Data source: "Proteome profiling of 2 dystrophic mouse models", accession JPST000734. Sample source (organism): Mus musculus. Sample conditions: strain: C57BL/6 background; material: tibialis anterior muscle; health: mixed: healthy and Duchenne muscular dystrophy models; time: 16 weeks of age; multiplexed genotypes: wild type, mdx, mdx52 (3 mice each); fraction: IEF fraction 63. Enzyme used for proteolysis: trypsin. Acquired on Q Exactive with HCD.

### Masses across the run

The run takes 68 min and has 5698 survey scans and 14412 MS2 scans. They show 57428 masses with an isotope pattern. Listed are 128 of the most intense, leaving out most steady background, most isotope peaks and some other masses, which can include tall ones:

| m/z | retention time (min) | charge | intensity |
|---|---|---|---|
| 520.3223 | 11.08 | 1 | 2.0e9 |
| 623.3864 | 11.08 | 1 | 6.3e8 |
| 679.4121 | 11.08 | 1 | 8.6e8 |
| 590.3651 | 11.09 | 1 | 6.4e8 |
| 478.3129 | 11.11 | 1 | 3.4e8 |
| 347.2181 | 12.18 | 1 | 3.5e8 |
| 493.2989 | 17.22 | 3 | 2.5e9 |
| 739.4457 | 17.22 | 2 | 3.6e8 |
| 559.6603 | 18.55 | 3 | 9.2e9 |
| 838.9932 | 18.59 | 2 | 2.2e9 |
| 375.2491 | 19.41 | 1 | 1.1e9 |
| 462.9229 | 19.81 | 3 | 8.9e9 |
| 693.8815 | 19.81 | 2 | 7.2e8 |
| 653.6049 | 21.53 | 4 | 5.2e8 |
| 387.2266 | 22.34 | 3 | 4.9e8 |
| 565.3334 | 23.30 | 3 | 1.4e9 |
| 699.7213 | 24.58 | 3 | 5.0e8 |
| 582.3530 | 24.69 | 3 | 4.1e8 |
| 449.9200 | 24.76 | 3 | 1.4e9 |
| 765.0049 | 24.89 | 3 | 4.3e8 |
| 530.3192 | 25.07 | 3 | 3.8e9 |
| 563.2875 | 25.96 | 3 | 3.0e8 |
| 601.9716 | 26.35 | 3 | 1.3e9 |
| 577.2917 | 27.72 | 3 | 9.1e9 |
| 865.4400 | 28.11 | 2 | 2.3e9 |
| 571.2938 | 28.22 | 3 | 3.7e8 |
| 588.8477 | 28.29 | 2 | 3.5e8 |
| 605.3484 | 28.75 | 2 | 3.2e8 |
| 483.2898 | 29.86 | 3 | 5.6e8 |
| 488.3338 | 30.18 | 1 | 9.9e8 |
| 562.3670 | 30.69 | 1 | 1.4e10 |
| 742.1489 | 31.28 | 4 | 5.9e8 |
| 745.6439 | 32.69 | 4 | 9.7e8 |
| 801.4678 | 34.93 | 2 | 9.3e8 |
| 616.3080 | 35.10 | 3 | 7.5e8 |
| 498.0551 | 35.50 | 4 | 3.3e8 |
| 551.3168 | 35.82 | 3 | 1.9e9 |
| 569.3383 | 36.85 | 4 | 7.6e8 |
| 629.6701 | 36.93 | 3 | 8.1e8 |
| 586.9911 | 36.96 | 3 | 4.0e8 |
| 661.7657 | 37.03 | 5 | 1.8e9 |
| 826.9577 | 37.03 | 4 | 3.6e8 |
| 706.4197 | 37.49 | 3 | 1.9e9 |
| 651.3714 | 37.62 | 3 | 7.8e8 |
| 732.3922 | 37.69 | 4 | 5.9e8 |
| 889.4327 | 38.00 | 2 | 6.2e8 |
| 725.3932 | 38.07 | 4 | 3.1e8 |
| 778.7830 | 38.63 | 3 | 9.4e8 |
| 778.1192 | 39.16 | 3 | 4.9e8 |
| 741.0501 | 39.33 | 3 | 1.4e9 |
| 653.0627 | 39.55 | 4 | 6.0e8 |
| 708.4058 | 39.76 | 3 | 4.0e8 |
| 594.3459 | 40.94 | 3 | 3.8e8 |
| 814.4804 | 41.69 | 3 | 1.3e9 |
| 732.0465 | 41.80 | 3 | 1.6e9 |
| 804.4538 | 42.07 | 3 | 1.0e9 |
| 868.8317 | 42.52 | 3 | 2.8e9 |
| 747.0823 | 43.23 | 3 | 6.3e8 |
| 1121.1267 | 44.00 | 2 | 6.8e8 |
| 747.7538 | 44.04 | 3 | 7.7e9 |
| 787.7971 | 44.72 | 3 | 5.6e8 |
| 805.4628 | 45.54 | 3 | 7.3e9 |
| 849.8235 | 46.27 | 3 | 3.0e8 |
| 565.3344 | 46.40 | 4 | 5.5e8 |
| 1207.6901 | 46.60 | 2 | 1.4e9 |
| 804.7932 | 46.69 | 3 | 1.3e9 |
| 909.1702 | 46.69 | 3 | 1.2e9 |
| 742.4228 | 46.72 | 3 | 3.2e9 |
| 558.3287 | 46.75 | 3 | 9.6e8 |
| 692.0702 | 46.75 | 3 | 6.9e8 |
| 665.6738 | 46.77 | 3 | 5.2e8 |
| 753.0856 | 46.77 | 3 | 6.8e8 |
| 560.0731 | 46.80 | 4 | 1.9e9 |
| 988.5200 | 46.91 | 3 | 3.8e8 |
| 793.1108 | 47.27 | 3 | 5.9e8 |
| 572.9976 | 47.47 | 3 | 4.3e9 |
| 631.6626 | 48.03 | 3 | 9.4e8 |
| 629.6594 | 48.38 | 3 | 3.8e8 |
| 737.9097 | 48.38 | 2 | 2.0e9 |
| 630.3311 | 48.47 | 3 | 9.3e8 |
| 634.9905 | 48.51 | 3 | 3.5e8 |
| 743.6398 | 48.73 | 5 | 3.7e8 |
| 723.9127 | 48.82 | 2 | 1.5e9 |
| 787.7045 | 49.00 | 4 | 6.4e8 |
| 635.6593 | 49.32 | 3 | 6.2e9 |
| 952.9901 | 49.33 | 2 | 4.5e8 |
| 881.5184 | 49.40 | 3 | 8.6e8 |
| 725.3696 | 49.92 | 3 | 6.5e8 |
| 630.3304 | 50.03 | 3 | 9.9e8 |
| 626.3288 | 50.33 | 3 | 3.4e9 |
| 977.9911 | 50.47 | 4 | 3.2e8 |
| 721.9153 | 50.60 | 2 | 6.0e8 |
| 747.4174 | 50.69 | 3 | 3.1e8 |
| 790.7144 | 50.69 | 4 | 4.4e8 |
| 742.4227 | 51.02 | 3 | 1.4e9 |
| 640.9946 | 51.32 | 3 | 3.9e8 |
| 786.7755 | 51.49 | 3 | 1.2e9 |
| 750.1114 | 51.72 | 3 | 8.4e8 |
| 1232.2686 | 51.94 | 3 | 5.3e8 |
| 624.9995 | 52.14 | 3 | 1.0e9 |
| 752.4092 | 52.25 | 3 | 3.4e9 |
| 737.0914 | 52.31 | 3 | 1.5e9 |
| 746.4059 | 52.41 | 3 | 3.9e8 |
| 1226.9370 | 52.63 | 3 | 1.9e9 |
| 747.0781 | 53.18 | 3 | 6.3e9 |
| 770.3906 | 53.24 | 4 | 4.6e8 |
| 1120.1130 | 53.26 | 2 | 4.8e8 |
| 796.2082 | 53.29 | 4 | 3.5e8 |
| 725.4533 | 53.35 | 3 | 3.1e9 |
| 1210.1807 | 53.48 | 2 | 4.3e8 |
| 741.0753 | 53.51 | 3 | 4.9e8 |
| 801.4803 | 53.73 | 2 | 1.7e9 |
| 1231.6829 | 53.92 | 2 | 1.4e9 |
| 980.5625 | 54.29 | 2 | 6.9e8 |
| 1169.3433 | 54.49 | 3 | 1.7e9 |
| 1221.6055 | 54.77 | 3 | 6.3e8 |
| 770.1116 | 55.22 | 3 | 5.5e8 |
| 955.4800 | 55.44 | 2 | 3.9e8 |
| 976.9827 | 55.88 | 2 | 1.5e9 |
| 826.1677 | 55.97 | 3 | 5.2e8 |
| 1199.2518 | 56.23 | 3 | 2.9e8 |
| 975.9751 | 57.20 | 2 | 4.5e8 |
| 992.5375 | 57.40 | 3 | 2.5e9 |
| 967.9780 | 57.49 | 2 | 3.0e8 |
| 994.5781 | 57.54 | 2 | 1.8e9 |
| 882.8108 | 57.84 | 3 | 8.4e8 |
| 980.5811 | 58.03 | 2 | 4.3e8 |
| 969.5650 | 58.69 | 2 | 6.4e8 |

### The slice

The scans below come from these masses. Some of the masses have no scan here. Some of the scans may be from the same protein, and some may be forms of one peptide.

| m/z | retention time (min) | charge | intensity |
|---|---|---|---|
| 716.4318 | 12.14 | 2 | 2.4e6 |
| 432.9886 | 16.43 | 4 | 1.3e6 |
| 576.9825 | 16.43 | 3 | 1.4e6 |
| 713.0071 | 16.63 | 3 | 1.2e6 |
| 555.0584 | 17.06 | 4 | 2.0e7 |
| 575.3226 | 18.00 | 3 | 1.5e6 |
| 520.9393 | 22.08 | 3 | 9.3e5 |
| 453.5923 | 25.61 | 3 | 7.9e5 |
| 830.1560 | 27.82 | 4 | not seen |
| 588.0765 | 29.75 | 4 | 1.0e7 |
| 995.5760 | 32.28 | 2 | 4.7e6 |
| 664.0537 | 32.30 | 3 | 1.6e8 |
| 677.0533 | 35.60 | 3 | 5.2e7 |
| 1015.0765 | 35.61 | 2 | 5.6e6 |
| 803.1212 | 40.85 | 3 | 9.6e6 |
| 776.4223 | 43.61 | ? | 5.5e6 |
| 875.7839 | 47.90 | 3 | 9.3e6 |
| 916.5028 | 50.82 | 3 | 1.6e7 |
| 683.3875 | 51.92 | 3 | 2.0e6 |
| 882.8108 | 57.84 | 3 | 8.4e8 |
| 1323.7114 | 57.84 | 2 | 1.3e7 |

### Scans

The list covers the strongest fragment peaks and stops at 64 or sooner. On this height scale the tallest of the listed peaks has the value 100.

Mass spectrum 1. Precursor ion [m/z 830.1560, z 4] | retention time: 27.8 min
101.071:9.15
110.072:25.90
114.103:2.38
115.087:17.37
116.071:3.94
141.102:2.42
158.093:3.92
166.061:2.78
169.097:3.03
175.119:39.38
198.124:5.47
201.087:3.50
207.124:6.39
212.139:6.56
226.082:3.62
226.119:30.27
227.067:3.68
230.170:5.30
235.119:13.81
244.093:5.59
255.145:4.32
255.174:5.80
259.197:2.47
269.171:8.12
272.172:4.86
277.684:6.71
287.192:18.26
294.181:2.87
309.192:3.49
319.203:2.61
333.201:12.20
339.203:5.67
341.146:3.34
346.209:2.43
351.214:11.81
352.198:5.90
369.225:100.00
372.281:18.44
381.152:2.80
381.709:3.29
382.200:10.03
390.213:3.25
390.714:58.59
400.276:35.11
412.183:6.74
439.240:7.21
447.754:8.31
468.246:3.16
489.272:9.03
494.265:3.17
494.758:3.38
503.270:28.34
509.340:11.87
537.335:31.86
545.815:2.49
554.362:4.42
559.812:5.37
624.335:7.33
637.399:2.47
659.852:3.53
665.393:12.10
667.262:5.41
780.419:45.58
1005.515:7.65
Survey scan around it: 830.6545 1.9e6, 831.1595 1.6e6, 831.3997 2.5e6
Fragment ions: 101.07 is immonium Q, 110.07 is immonium H, 141.10 is int(AP-CO), 158.09 is y1-NH3+, 169.10 is int(AP), 175.12 is y1+, 198.12 is int(PQ-CO), 201.09 is int(EA), 207.12 is int(PH-CO), 226.12 is int(PQ), 230.17 is whole tag, 235.12 is int(PH), 244.09 is int(QD), 255.15 is y2-NH3+, 259.20 is a1+, 269.17 is b3++, 272.17 is y2+, 287.19 is b1+, 333.20 is b4++, 339.20 is int(PQL), 341.15 is int(QDP), 351.21 is y3-H2O+, 352.20 is y3-NH3+, 369.23 is y3+, 372.28 is a2+, 381.15 is int(HQD), 381.71 is b5-H2O++, 382.20 is b5-NH3++, 390.71 is b5++, 400.28 is b2+, 412.18 is int(PAQD), 439.24 is b6++, 468.25 is int(PQLE), 494.27 is b7-H2O++, 494.76 is b7-NH3++, 503.27 is b7++, 509.34 is a3+, 537.34 is b3+, 559.81 is b8++, 624.34 is b9++, 637.40 is a4+, 659.85 is b10++, 665.39 is b4+, 667.26 is int(PHC[+57.0215]GTN), 780.42 is b5+
Possible peptides:
- [+229.1629]-GIHQDPQLEAEAGAPHC[+57.0215]GTNPQPAQDPPR (confidence 90%)
Source protein: LIM and calponin homology domains-containing protein 1 (Limch1, Q3UH68)

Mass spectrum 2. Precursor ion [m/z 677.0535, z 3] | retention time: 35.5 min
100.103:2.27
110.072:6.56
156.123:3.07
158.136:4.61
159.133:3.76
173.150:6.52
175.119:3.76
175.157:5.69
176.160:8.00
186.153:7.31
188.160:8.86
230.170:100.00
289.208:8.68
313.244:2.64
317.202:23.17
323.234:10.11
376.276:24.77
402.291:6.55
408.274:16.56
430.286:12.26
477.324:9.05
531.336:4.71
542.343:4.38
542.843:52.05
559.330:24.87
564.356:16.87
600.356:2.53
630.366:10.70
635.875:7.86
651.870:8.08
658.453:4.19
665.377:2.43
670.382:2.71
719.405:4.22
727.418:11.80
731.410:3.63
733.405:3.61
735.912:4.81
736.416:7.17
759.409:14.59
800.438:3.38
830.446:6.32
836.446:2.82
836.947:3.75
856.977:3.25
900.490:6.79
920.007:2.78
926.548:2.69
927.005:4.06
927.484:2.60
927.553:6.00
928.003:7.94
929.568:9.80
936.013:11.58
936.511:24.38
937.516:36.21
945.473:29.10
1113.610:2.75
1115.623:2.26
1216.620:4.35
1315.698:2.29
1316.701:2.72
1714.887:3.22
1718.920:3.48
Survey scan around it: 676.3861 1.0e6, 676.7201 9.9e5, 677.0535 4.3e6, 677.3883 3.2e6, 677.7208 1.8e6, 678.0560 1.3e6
Fragment ions: 230.17 is whole tag, 289.21 is a1+, 317.20 is b1+, 376.28 is y1+, 402.29 is a2+, 430.29 is b2+, 477.32 is y2+, 531.34 is a3+, 542.84 is y5++, 559.33 is b3+, 564.36 is y3+, 600.36 is y6++, 630.37 is b4+, 635.88 is y7++, 651.87 is b8++, 727.42 is y4+, 731.41 is a5+, 733.41 is b9++, 735.91 is y9++, 736.42 is y9++ 13C, 759.41 is b5+, 800.44 is y10++, 830.45 is b6+, 856.98 is y11++, 945.47 is b7+
Possible peptides:
- [+229.1629]-SLEAQ[+0.9840]ADK[+229.1629]YSTK[+229.1629] (confidence 99%)
Source protein: Tropomyosin beta chain (Tpm2, P58774)

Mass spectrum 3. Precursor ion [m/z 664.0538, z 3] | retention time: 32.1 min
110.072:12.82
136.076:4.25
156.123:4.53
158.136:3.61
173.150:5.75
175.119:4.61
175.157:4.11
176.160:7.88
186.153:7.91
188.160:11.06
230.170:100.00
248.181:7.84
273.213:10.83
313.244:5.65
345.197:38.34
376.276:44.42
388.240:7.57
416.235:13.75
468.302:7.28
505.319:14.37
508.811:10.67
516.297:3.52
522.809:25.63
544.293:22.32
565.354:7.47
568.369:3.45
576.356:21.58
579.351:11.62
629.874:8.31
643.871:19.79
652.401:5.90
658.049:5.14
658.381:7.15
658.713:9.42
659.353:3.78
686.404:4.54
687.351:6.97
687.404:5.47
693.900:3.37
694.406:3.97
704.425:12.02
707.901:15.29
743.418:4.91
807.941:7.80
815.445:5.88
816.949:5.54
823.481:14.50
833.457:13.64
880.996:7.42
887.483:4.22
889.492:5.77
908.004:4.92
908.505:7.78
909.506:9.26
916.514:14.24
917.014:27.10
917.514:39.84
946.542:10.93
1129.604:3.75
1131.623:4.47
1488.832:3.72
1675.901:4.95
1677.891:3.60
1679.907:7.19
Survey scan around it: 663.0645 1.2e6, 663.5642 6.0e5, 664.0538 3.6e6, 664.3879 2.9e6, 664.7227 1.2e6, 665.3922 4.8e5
Fragment ions: 230.17 is whole tag, 345.20 is b1+, 376.28 is y1+, 388.24 is a2+, 416.24 is b2+, 505.32 is y2+, 516.30 is a3+, 522.81 is b5++, 544.29 is b3+, 576.36 is y3+, 579.35 is b6++, 643.87 is b7++, 652.40 is y7++, 658.05 is prec-H2O+++, 658.38 is prec-NH3+++, 658.71 is prec-NH3+++ 13C, 659.35 is a4+, 686.40 is y4-H2O+, 687.35 is b4+, 707.90 is b8++, 743.42 is b9++, 807.94 is b10++, 815.45 is y5-H2O+, 823.48 is y10++, 833.46 is y5+, 946.54 is y6+
Possible peptides:
- [+229.1629]-DAQE[+14.0157]K[+229.1629]LEQAEK[+229.1629] (confidence 90%)
Source protein: Tropomyosin beta chain (Tpm2, P58774)

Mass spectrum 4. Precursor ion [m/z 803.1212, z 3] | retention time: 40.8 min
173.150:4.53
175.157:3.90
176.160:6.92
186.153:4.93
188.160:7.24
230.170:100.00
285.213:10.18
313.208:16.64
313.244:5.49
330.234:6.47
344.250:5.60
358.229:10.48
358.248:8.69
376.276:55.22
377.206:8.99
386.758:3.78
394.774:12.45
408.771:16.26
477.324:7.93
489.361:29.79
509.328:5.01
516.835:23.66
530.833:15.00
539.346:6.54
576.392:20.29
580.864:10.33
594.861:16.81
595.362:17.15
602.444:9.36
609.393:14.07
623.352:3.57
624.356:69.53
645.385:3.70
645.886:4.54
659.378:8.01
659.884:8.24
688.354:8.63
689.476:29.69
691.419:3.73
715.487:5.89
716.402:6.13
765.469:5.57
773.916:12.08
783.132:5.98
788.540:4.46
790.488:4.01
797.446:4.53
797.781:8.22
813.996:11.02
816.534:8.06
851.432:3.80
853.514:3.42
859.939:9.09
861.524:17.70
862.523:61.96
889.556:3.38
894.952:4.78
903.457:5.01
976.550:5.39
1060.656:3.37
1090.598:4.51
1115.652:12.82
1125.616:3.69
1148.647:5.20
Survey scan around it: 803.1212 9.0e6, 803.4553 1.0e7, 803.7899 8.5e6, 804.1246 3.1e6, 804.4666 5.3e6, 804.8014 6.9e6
Fragment ions: 230.17 is whole tag, 330.23 is a1+, 358.23 is b1+, 358.25 is b2++, 376.28 is y1+, 408.77 is b3++, 489.36 is y2+, 530.83 is b5++, 594.86 is b6++, 595.36 is b6++ 13C, 602.44 is y3+, 659.38 is b7++, 659.88 is b7++ 13C, 689.48 is y4+, 715.49 is b2+, 716.40 is b8++, 773.92 is b9++, 788.54 is a3+, 797.45 is prec-NH3+++, 797.78 is prec-NH3+++ 13C, 816.53 is b3+, 851.43 is b11-NH3++, 859.94 is b11++, 861.52 is y6+, 894.95 is b12-NH3++, 903.46 is b12++, 976.55 is y7+, 1060.66 is b5+, 1090.60 is y8+
Possible peptides:
- [+229.1629]-QK[+229.1629]TPFQENDGDSLLK[+229.1629] (confidence 99%)
Source protein: LIM and calponin homology domains-containing protein 1 (Limch1, Q3UH68)

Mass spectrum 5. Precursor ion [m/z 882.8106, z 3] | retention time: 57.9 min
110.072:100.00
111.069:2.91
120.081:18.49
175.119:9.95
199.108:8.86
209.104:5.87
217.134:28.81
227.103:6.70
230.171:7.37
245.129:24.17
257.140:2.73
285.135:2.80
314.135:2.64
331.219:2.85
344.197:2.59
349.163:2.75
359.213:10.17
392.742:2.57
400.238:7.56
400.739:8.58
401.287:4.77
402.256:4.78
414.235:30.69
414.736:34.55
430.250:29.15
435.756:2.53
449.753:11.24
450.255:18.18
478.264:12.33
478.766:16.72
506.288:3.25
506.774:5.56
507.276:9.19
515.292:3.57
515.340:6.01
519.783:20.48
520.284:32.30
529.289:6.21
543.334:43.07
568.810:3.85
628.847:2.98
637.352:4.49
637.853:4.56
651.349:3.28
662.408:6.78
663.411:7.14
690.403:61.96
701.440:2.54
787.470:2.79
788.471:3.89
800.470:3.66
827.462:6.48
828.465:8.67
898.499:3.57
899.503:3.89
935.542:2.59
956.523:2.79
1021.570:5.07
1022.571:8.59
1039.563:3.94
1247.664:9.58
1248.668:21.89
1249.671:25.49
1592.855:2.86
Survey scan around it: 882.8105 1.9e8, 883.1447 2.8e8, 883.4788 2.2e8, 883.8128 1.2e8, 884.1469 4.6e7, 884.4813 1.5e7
Fragment ions: 110.07 is immonium H, 120.08 is immonium F, 175.12 is y1+, 199.11 is int(TP), 209.10 is int(HA), 217.13 is int(PF-CO), 227.10 is int(PE), 230.17 is whole tag, 245.13 is int(PF), 257.14 is int(FH-CO), 285.14 is int(FH), 314.14 is int(PES), 331.22 is a1+, 344.20 is int(PFV), 359.21 is b1+, 401.29 is y3+, 402.26 is a2+, 414.24 is b5++, 430.25 is b2+, 449.75 is b6++, 478.26 is b7++, 515.34 is a3+, 519.78 is b8-H2O++, 543.33 is b3+, 662.41 is a4+, 690.40 is b4+, 787.47 is y7+, 827.46 is b5+, 898.50 is b6+, 899.50 is b6+ 13C, 1021.57 is y9+, 1247.66 is y11+
Possible peptides:
- [+229.1629]-EAIFHAGTPFVPESFSGLELLR (confidence 99%)
Source protein: Myozenin-3 (Myoz3, Q8R4E4)

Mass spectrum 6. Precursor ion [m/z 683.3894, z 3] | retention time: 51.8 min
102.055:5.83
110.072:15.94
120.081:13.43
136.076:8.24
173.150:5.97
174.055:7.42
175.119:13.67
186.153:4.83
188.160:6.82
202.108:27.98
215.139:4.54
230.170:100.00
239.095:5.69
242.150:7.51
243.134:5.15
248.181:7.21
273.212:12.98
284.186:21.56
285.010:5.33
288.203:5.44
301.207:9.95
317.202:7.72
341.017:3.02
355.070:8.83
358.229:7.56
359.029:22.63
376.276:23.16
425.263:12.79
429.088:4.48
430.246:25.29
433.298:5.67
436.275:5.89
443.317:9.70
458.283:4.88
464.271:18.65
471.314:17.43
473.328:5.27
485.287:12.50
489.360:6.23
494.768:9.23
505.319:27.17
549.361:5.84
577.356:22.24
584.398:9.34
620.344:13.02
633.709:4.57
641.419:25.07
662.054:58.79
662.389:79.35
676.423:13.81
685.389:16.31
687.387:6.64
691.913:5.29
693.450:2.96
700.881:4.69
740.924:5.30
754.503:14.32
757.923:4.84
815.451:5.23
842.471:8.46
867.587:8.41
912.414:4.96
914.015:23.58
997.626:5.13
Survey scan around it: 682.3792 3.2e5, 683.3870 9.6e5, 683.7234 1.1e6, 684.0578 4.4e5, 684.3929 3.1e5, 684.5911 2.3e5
Fragment ions: 102.06 is immonium E, 230.17 is whole tag, 273.21 is a1+, 301.21 is b1+, 358.23 is b2+, 376.28 is y1+, 443.32 is a3+, 471.31 is b3+, 505.32 is y2+, 584.40 is b4+, 620.34 is y3+, 641.42 is b5+, 662.05 is prec-CH4SO+++, 662.39 is prec-CH4SO+++ 13C, 754.50 is b6+, 867.59 is b7+
Possible peptides:
- [+229.1629]-AGLLGLLEEM[+15.9949]RDEK[+229.1629] (confidence 99%)
Source protein: Myosin-8 (Myh8, P13542)

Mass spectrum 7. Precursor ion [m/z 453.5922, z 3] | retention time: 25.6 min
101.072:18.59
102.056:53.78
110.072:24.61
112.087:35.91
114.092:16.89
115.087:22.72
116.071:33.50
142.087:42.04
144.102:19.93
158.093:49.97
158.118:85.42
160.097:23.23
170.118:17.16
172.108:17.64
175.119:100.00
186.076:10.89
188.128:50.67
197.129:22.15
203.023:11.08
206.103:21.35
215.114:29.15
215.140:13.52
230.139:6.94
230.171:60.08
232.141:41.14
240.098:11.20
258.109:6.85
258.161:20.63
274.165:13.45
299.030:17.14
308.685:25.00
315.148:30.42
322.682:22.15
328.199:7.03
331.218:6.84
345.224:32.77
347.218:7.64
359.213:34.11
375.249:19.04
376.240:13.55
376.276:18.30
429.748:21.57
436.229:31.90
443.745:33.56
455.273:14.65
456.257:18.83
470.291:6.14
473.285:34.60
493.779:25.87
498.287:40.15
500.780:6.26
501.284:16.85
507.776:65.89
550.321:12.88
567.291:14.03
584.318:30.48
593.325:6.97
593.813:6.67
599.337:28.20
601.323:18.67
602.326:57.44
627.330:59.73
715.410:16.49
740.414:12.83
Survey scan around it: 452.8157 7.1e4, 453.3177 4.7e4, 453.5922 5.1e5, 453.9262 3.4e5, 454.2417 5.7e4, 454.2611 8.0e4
Fragment ions: 101.07 is immonium Q, 102.06 is immonium E, 112.09 is immonium R-NH3, 158.09 is y1-NH3+, 175.12 is y1+, 215.11 is y2-NH3+, 230.17 is whole tag, 232.14 is y2+, 240.10 is int(EQ-H2O), 258.11 is int(EQ), 258.16 is b2++, 322.68 is b3++, 328.20 is y3-NH3+, 331.22 is a1+, 345.22 is y3+, 359.21 is b1+, 443.75 is b5++, 455.27 is y4-H2O+, 456.26 is y4-NH3+, 473.29 is y4+, 498.29 is b2-NH3+, 500.78 is y8++, 507.78 is b6++, 584.32 is y5-H2O+, 602.33 is y5+, 627.33 is b3-NH3+, 715.41 is y6+, 740.41 is b4-NH3+
Possible peptides:
- [+229.1629]-Q[+0.9840]RELEQLGR (confidence 99%)
Source protein: Plectin (Plec, Q9QXS1)

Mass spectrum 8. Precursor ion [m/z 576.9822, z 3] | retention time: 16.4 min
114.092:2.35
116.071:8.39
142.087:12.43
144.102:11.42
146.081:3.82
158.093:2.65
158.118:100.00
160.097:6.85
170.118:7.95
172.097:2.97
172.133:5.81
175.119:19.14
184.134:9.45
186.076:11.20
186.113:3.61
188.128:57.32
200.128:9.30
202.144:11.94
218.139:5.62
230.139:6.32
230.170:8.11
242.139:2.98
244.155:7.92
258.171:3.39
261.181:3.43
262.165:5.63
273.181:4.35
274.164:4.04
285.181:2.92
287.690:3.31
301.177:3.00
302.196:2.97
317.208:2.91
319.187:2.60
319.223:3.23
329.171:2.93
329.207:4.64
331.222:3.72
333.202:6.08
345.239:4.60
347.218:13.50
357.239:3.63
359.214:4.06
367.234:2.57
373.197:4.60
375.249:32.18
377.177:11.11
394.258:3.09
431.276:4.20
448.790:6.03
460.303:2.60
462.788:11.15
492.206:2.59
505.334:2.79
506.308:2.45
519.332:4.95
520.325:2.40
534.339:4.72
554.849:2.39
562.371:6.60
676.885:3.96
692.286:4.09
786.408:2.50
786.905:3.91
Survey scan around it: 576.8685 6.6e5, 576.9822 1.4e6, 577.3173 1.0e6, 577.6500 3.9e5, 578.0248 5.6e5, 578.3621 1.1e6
Fragment ions: 158.09 is y1-NH3+, 175.12 is y1+, 230.17 is whole tag, 331.22 is a1+, 359.21 is b1+, 377.18 is y3+, 394.26 is b3++, 462.79 is b4++, 492.21 is y4+, 519.33 is b5++, 554.85 is b6++, 676.89 is b8++, 692.29 is y6+
Possible peptides:
- [+229.1629]-EAK[+229.1629]HIAEDSDR (confidence 90%)
Source protein: Tropomyosin beta chain (Tpm2, P58774)

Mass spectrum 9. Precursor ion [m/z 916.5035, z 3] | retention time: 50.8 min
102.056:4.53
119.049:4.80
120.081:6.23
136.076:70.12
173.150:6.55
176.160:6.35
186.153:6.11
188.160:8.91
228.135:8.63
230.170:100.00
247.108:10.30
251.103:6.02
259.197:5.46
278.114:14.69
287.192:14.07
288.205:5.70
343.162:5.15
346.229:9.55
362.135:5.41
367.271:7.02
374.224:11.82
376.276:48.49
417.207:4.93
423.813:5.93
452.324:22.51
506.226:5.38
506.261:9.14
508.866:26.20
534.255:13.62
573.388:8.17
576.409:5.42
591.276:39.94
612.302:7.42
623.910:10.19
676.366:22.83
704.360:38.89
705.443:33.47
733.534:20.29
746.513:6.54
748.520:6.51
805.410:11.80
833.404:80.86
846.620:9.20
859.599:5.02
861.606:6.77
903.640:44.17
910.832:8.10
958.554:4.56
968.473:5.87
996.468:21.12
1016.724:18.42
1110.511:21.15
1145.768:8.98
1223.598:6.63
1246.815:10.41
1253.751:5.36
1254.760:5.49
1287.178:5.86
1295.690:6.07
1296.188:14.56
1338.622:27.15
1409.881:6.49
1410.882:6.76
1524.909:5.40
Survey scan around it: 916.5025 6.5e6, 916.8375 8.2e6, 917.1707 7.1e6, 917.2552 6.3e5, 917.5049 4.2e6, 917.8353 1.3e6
Fragment ions: 102.06 is immonium E, 136.08 is immonium Y, 228.14 is int(NL), 230.17 is whole tag, 259.20 is a1+, 278.11 is int(YN), 287.19 is b1+, 343.16 is int(NLD), 346.23 is a2+, 367.27 is y2++, 374.22 is b2+, 376.28 is y1+, 423.81 is y3++, 452.32 is y4++, 506.23 is int(YNLD), 506.26 is a3+, 508.87 is y5++, 534.26 is b3+, 573.39 is y6++, 591.28 is b4+, 623.91 is y7++, 676.37 is a5+, 704.36 is b5+, 705.44 is y8++, 733.53 is y2+, 805.41 is a6+, 833.40 is b6+, 846.62 is y3+, 903.64 is y4+, 910.83 is prec-NH3+++, 968.47 is a7+, 996.47 is b7+, 1016.72 is y5+, 1110.51 is b8+, 1145.77 is y6+, 1223.60 is b9+, 1246.82 is y7+, 1338.62 is b10+, 1409.88 is y8+, 1410.88 is y8+ 13C, 1524.91 is y9+
Possible peptides:
- [+229.1629]-GSC[+57.0215]GLEYNLDYTELGLK[+229.1629]K[+229.1629] (confidence 99%)
Source protein: Store-operated calcium entry-associated regulatory factor (Saraf, Q8R3Q0)

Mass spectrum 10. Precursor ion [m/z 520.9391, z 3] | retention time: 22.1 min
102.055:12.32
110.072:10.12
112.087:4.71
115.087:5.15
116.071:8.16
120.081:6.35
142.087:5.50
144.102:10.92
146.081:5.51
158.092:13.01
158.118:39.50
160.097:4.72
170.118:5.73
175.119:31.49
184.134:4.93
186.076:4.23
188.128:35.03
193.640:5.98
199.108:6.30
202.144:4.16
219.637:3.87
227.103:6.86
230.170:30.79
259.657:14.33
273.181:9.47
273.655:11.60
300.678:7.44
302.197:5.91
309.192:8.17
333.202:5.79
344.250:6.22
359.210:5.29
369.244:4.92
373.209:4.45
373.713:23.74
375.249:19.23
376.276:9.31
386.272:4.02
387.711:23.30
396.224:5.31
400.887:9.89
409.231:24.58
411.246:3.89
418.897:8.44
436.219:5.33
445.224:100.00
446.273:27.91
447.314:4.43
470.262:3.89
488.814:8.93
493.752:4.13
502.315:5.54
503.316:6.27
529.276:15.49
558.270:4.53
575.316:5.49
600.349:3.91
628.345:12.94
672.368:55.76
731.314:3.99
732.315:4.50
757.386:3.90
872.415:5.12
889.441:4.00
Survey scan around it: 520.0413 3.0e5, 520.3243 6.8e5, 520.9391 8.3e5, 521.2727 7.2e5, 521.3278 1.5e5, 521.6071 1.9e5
Fragment ions: 102.06 is immonium E, 112.09 is immonium R-NH3, 158.09 is y1-NH3+, 175.12 is y1+, 193.64 is b1++, 199.11 is int(PE-CO), 227.10 is int(PE), 230.17 is whole tag, 273.66 is b2++, 386.27 is b1+, 387.71 is b4++, 436.22 is b5-H2O++, 445.22 is b5++, 446.27 is y4+, 493.75 is b6++, 529.28 is b2-NH3+, 558.27 is b7++, 575.32 is y5+, 628.35 is b3-NH3+, 672.37 is y6+, 757.39 is b4-NH3+, 872.42 is b5-NH3+, 889.44 is b5+
Possible peptides:
- [+229.1629]-RC[+57.0215]VEDPETGLR (confidence 99%)
Source protein: Plectin (Plec, Q9QXS1)

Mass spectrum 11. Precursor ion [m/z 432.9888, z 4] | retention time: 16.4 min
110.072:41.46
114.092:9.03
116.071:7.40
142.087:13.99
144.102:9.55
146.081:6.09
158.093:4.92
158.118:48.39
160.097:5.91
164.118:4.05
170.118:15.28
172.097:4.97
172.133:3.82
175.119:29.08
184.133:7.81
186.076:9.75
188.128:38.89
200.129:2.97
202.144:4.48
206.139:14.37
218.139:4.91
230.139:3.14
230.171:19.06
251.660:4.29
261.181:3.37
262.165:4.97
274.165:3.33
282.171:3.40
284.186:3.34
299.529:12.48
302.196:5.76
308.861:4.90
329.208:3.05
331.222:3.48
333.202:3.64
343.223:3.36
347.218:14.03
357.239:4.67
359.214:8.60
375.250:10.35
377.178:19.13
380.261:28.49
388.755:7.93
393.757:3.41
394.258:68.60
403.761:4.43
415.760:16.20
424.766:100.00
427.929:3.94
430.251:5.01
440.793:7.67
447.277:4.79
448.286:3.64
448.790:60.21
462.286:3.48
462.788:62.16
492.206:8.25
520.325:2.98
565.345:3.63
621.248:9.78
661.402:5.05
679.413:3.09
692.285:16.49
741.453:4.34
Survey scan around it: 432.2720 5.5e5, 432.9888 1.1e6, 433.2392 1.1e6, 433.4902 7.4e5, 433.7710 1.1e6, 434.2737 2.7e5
The same neutral mass as scan 8, at another charge and at about the same time. Recurring here: that scan's b1+, b3++, b4++, y1+, y3+, y4+ and y6+.
Fragment ions: 110.07 is immonium H, 158.09 is y1-NH3+, 175.12 is y1+, 230.17 is whole tag, 308.86 is b4+++, 331.22 is a1+, 359.21 is b1+, 377.18 is y3+, 394.26 is b3++, 430.25 is b2+, 462.79 is b4++, 492.21 is y4+, 621.25 is y5+, 692.29 is y6+
Possible peptides:
- [+229.1629]-EAK[+229.1629]HIAEDSDR (confidence 99%)
Source protein: Tropomyosin beta chain (Tpm2, P58774)

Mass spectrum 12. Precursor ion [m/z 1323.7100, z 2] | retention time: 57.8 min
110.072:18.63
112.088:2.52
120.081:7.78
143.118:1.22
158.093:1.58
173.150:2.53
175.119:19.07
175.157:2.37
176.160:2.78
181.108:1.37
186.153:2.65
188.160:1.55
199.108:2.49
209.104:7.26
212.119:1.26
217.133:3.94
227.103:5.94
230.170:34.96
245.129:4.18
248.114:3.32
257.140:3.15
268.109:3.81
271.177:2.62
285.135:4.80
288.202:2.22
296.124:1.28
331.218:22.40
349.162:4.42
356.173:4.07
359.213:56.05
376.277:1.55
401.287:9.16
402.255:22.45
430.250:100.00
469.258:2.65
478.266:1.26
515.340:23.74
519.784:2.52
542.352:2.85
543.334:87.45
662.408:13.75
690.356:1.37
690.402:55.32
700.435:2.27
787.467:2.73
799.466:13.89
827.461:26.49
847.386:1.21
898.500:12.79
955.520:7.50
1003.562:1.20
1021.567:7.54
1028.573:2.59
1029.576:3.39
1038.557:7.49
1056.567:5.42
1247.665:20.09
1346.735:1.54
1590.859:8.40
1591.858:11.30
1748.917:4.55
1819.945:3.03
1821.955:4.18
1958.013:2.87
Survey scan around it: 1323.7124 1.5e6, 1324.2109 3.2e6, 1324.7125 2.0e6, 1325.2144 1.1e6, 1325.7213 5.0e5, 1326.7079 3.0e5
The same neutral mass as scan 5, in a different charge state and at about the same time. Shared peaks include scan 5's b4+, b5+, b6+, y1+, y3+, y7+, y9+ and y11+.
Fragment ions: 110.07 is immonium H, 112.09 is immonium R-NH3, 120.08 is immonium F, 158.09 is y1-NH3+, 175.12 is y1+, 181.11 is int(HA-CO), 199.11 is int(TP), 209.10 is int(HA), 217.13 is int(PF-CO), 227.10 is int(PE), 230.17 is whole tag, 245.13 is int(PF), 257.14 is int(FH-CO), 271.18 is y2-NH3+, 285.14 is int(FH), 288.20 is y2+, 331.22 is a1+, 356.17 is int(FHA), 359.21 is b1+, 401.29 is y3+, 402.26 is a2+, 430.25 is b2+, 469.26 is int(AIFH), 515.34 is a3+, 543.33 is b3+, 662.41 is a4+, 690.40 is b4+, 700.44 is y6+, 787.47 is y7+, 799.47 is a5+, 827.46 is b5+, 898.50 is b6+, 955.52 is b7+, 1003.56 is y9-H2O+, 1021.57 is y9+, 1028.57 is a8+, 1038.56 is b8-H2O+, 1056.57 is b8+, 1247.67 is y11+, 1346.74 is y12+, 1590.86 is y14+, 1591.86 is y14+ 13C, 1748.92 is y16+, 1819.95 is y17+
Possible peptides:
- [+229.1629]-EAIFHAGTPFVPESFSGLELLR (confidence 99%)
Source protein: Myozenin-3 (Myoz3, Q8R4E4)

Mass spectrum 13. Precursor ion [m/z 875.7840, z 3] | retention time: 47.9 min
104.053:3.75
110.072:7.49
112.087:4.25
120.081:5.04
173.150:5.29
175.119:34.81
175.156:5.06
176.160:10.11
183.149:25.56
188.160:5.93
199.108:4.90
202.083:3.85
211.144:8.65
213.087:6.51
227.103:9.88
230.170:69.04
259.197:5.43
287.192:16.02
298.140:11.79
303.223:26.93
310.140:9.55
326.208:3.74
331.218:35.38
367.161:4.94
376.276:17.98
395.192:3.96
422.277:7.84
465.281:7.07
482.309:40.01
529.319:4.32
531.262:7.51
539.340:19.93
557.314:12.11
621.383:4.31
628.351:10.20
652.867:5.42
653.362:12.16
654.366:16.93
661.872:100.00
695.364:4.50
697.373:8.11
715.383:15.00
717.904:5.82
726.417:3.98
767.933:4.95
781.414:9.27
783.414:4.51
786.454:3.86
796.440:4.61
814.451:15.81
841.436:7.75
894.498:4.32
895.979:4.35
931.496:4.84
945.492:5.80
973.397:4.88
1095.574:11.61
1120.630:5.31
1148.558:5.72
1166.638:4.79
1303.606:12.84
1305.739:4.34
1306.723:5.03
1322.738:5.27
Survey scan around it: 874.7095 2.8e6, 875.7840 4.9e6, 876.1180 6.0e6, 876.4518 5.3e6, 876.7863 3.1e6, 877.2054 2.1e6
Fragment ions: 104.05 is immonium M, 112.09 is immonium R-NH3, 175.12 is y1+, 183.15 is int(PI-CO), 199.11 is int(PE-CO), 202.08 is int(SN), 211.14 is int(PI), 213.09 is int(DP), 227.10 is int(PE), 230.17 is whole tag, 298.14 is int(PEA), 303.22 is a1+, 331.22 is b1+, 465.28 is y4-NH3+, 482.31 is y4+, 529.32 is a3+, 557.31 is b3+, 621.38 is y5-NH3+, 628.35 is b4+, 652.87 is y11-H2O++, 653.36 is y11-NH3++, 661.87 is y11++, 697.37 is b5-H2O+, 715.38 is b5+, 781.41 is y6-NH3+, 786.45 is a6+, 796.44 is b6-H2O+, 814.45 is b6+, 894.50 is y7-NH3+, 945.49 is b7+, 1095.57 is y9-NH3+, 1303.61 is b10+, 1322.74 is y11+
Possible peptides:
- [+229.1629]-TPEASVMNEDPISNLC[+57.0215]RPPLR (confidence 90%)
Source protein: Torsin-1A-interacting protein 1 (Tor1aip1, Q921T2)

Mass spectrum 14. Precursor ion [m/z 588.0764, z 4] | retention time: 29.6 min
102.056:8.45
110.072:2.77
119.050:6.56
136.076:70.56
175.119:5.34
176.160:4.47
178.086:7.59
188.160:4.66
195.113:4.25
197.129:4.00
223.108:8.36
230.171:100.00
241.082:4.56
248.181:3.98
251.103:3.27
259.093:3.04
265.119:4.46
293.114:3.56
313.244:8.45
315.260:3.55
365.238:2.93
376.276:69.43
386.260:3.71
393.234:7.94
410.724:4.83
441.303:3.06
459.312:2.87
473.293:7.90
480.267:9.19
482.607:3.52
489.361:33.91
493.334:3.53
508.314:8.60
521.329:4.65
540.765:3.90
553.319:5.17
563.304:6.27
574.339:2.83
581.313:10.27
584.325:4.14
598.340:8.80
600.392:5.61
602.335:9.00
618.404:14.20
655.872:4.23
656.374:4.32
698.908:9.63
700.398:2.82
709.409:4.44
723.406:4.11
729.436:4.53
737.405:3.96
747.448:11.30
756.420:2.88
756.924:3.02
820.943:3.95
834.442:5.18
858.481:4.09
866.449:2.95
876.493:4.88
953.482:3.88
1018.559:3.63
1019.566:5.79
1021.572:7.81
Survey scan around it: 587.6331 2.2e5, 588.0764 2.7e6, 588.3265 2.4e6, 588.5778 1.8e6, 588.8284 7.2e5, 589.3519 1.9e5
Fragment ions: 102.06 is immonium E, 136.08 is immonium Y, 223.11 is a2+, 230.17 is whole tag, 241.08 is int(EE-H2O), 251.10 is b2+, 259.09 is int(EE), 265.12 is int(YE-CO), 293.11 is int(YE), 376.28 is y1+, 410.72 is b5-H2O++, 441.30 is int(TK[+229.1629]-H2O), 459.31 is int(TK[+229.1629]), 473.29 is int(DK[+229.1629]), 489.36 is y2+, 493.33 is int(K[+229.1629]Y-CO), 521.33 is int(K[+229.1629]Y), 584.33 is int(K[+229.1629]ED-H2O), 600.39 is y3-H2O+, 602.34 is int(K[+229.1629]ED), 618.40 is y3+, 655.87 is b7++, 656.37 is b7++ 13C, 698.91 is y7++, 700.40 is y11+++, 709.41 is b4+, 729.44 is y4-H2O+, 737.41 is b8++, 747.45 is y4+, 756.42 is y8++, 756.92 is y8++ 13C, 820.94 is y9++, 858.48 is y5-H2O+, 866.45 is b10++, 876.49 is y5+, 953.48 is b6+
Possible peptides:
- YSTK[+229.1629]EDK[+229.1629]YEEEIK[+229.1629] (confidence 99%)
Source protein: Tropomyosin beta chain (Tpm2, P58774)

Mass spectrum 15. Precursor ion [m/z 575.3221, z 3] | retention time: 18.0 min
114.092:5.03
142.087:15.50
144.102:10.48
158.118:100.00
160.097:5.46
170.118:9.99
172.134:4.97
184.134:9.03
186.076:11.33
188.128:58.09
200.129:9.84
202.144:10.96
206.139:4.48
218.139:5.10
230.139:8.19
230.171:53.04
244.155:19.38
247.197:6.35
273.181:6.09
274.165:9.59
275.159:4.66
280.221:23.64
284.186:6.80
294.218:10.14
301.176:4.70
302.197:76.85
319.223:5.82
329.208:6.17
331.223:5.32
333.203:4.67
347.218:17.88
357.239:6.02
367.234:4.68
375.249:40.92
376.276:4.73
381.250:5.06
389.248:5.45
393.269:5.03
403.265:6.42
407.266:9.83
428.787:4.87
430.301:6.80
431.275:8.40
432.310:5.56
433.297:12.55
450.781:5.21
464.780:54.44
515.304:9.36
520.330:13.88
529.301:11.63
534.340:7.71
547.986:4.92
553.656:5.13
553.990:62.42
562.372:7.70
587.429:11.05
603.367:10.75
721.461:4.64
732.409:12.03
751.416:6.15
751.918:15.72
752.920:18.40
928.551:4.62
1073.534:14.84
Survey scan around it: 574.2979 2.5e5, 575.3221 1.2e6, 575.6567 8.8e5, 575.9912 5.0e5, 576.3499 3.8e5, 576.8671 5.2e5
Fragment ions: 230.17 is whole tag, 294.22 is b1++, 376.28 is y1+, 407.27 is b3++, 433.30 is y2+, 464.78 is b4++, 520.33 is y3+, 529.30 is b5++, 553.99 is prec-CH4SO+++, 587.43 is b1+, 603.37 is y4-CH4SO+, 732.41 is y5-CH4SO+, 928.55 is b4+, 1073.53 is y8-CH4SO+
Possible peptides:
- [+229.1629]-K[+229.1629]PEDEM[+15.9949]SGK[+229.1629] (confidence 90%)
Source protein: LIM and calponin homology domains-containing protein 1 (Limch1, Q3UH68)

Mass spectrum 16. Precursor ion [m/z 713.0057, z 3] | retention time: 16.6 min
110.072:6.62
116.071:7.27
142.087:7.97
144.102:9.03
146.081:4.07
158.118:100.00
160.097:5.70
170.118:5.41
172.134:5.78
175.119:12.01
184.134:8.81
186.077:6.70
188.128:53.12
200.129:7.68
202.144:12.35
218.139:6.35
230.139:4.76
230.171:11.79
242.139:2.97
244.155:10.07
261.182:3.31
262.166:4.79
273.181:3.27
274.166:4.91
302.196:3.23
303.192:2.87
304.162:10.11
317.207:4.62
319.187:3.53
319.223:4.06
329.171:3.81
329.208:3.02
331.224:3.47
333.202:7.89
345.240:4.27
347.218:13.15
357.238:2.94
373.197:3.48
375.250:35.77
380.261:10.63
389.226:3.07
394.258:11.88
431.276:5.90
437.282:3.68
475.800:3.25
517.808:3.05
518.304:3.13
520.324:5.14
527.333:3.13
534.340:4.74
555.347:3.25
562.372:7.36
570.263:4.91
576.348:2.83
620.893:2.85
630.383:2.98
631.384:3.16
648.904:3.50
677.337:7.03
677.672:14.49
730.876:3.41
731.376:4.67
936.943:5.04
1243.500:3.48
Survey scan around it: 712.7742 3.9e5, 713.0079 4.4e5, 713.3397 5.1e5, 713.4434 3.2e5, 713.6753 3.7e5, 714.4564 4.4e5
Fragment ions: no ion series assigned
Possible peptides: none found

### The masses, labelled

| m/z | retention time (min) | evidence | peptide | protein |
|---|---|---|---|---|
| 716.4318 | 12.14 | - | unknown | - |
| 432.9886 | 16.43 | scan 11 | [+229.1629]-EAK[+229.1629]HIAEDSDR | Tpm2 |
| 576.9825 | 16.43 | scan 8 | [+229.1629]-EAK[+229.1629]HIAEDSDR | Tpm2 |
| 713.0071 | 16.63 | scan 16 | unknown | - |
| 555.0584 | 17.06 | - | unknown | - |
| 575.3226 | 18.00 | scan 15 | [+229.1629]-K[+229.1629]PEDEM[+15.9949]SGK[+229.1629] | Limch1 |
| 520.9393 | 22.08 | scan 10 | [+229.1629]-RC[+57.0215]VEDPETGLR | Plec |
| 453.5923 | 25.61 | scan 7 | [+229.1629]-Q[+0.9840]RELEQLGR | Plec |
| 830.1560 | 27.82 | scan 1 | [+229.1629]-GIHQDPQLEAEAGAPHC[+57.0215]GTNPQPAQDPPR | Limch1 |
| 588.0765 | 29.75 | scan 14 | YSTK[+229.1629]EDK[+229.1629]YEEEIK[+229.1629] | Tpm2 |
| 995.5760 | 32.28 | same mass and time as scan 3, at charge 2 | [+229.1629]-DAQE[+14.0157]K[+229.1629]LEQAEK[+229.1629] | Tpm2 |
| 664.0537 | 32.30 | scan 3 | [+229.1629]-DAQE[+14.0157]K[+229.1629]LEQAEK[+229.1629] | Tpm2 |
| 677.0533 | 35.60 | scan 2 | [+229.1629]-SLEAQ[+0.9840]ADK[+229.1629]YSTK[+229.1629] | Tpm2 |
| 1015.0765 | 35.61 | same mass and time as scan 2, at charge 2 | [+229.1629]-SLEAQ[+0.9840]ADK[+229.1629]YSTK[+229.1629] | Tpm2 |
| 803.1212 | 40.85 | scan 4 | [+229.1629]-QK[+229.1629]TPFQENDGDSLLK[+229.1629] | Limch1 |
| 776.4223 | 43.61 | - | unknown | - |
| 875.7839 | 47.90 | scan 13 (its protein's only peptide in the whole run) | [+229.1629]-TPEASVMNEDPISNLC[+57.0215]RPPLR | Tor1aip1 (rests on one peptide) |
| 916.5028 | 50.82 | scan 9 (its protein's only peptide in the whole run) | [+229.1629]-GSC[+57.0215]GLEYNLDYTELGLK[+229.1629]K[+229.1629] | Saraf (rests on one peptide) |
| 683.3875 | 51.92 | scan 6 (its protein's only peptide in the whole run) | [+229.1629]-AGLLGLLEEM[+15.9949]RDEK[+229.1629] | Myh8 (rests on one peptide) |
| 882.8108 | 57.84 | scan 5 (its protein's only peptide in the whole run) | [+229.1629]-EAIFHAGTPFVPESFSGLELLR | Myoz3 (rests on one peptide) |
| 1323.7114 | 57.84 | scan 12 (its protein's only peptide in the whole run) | [+229.1629]-EAIFHAGTPFVPESFSGLELLR | Myoz3 (rests on one peptide) |

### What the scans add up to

- Scans 1, 4 and 15: 3 peptides of LIM and calponin homology domains-containing protein 1 (Limch1, Q3UH68). These scans cover residues 697-705, 872-886 and 913-941 of its 1057 residues.
- Scans 2, 3, 8, 11 and 14: 4 peptides of Tropomyosin beta chain (Tpm2, P58774). These scans cover residues 66-76, 150-160 and 206-226 of its 284 residues.
- Scans 7 and 10: 2 peptides of Plectin (Plec, Q9QXS1). These scans cover residues 1344-1352 and 3014-3024 of its 4691 residues.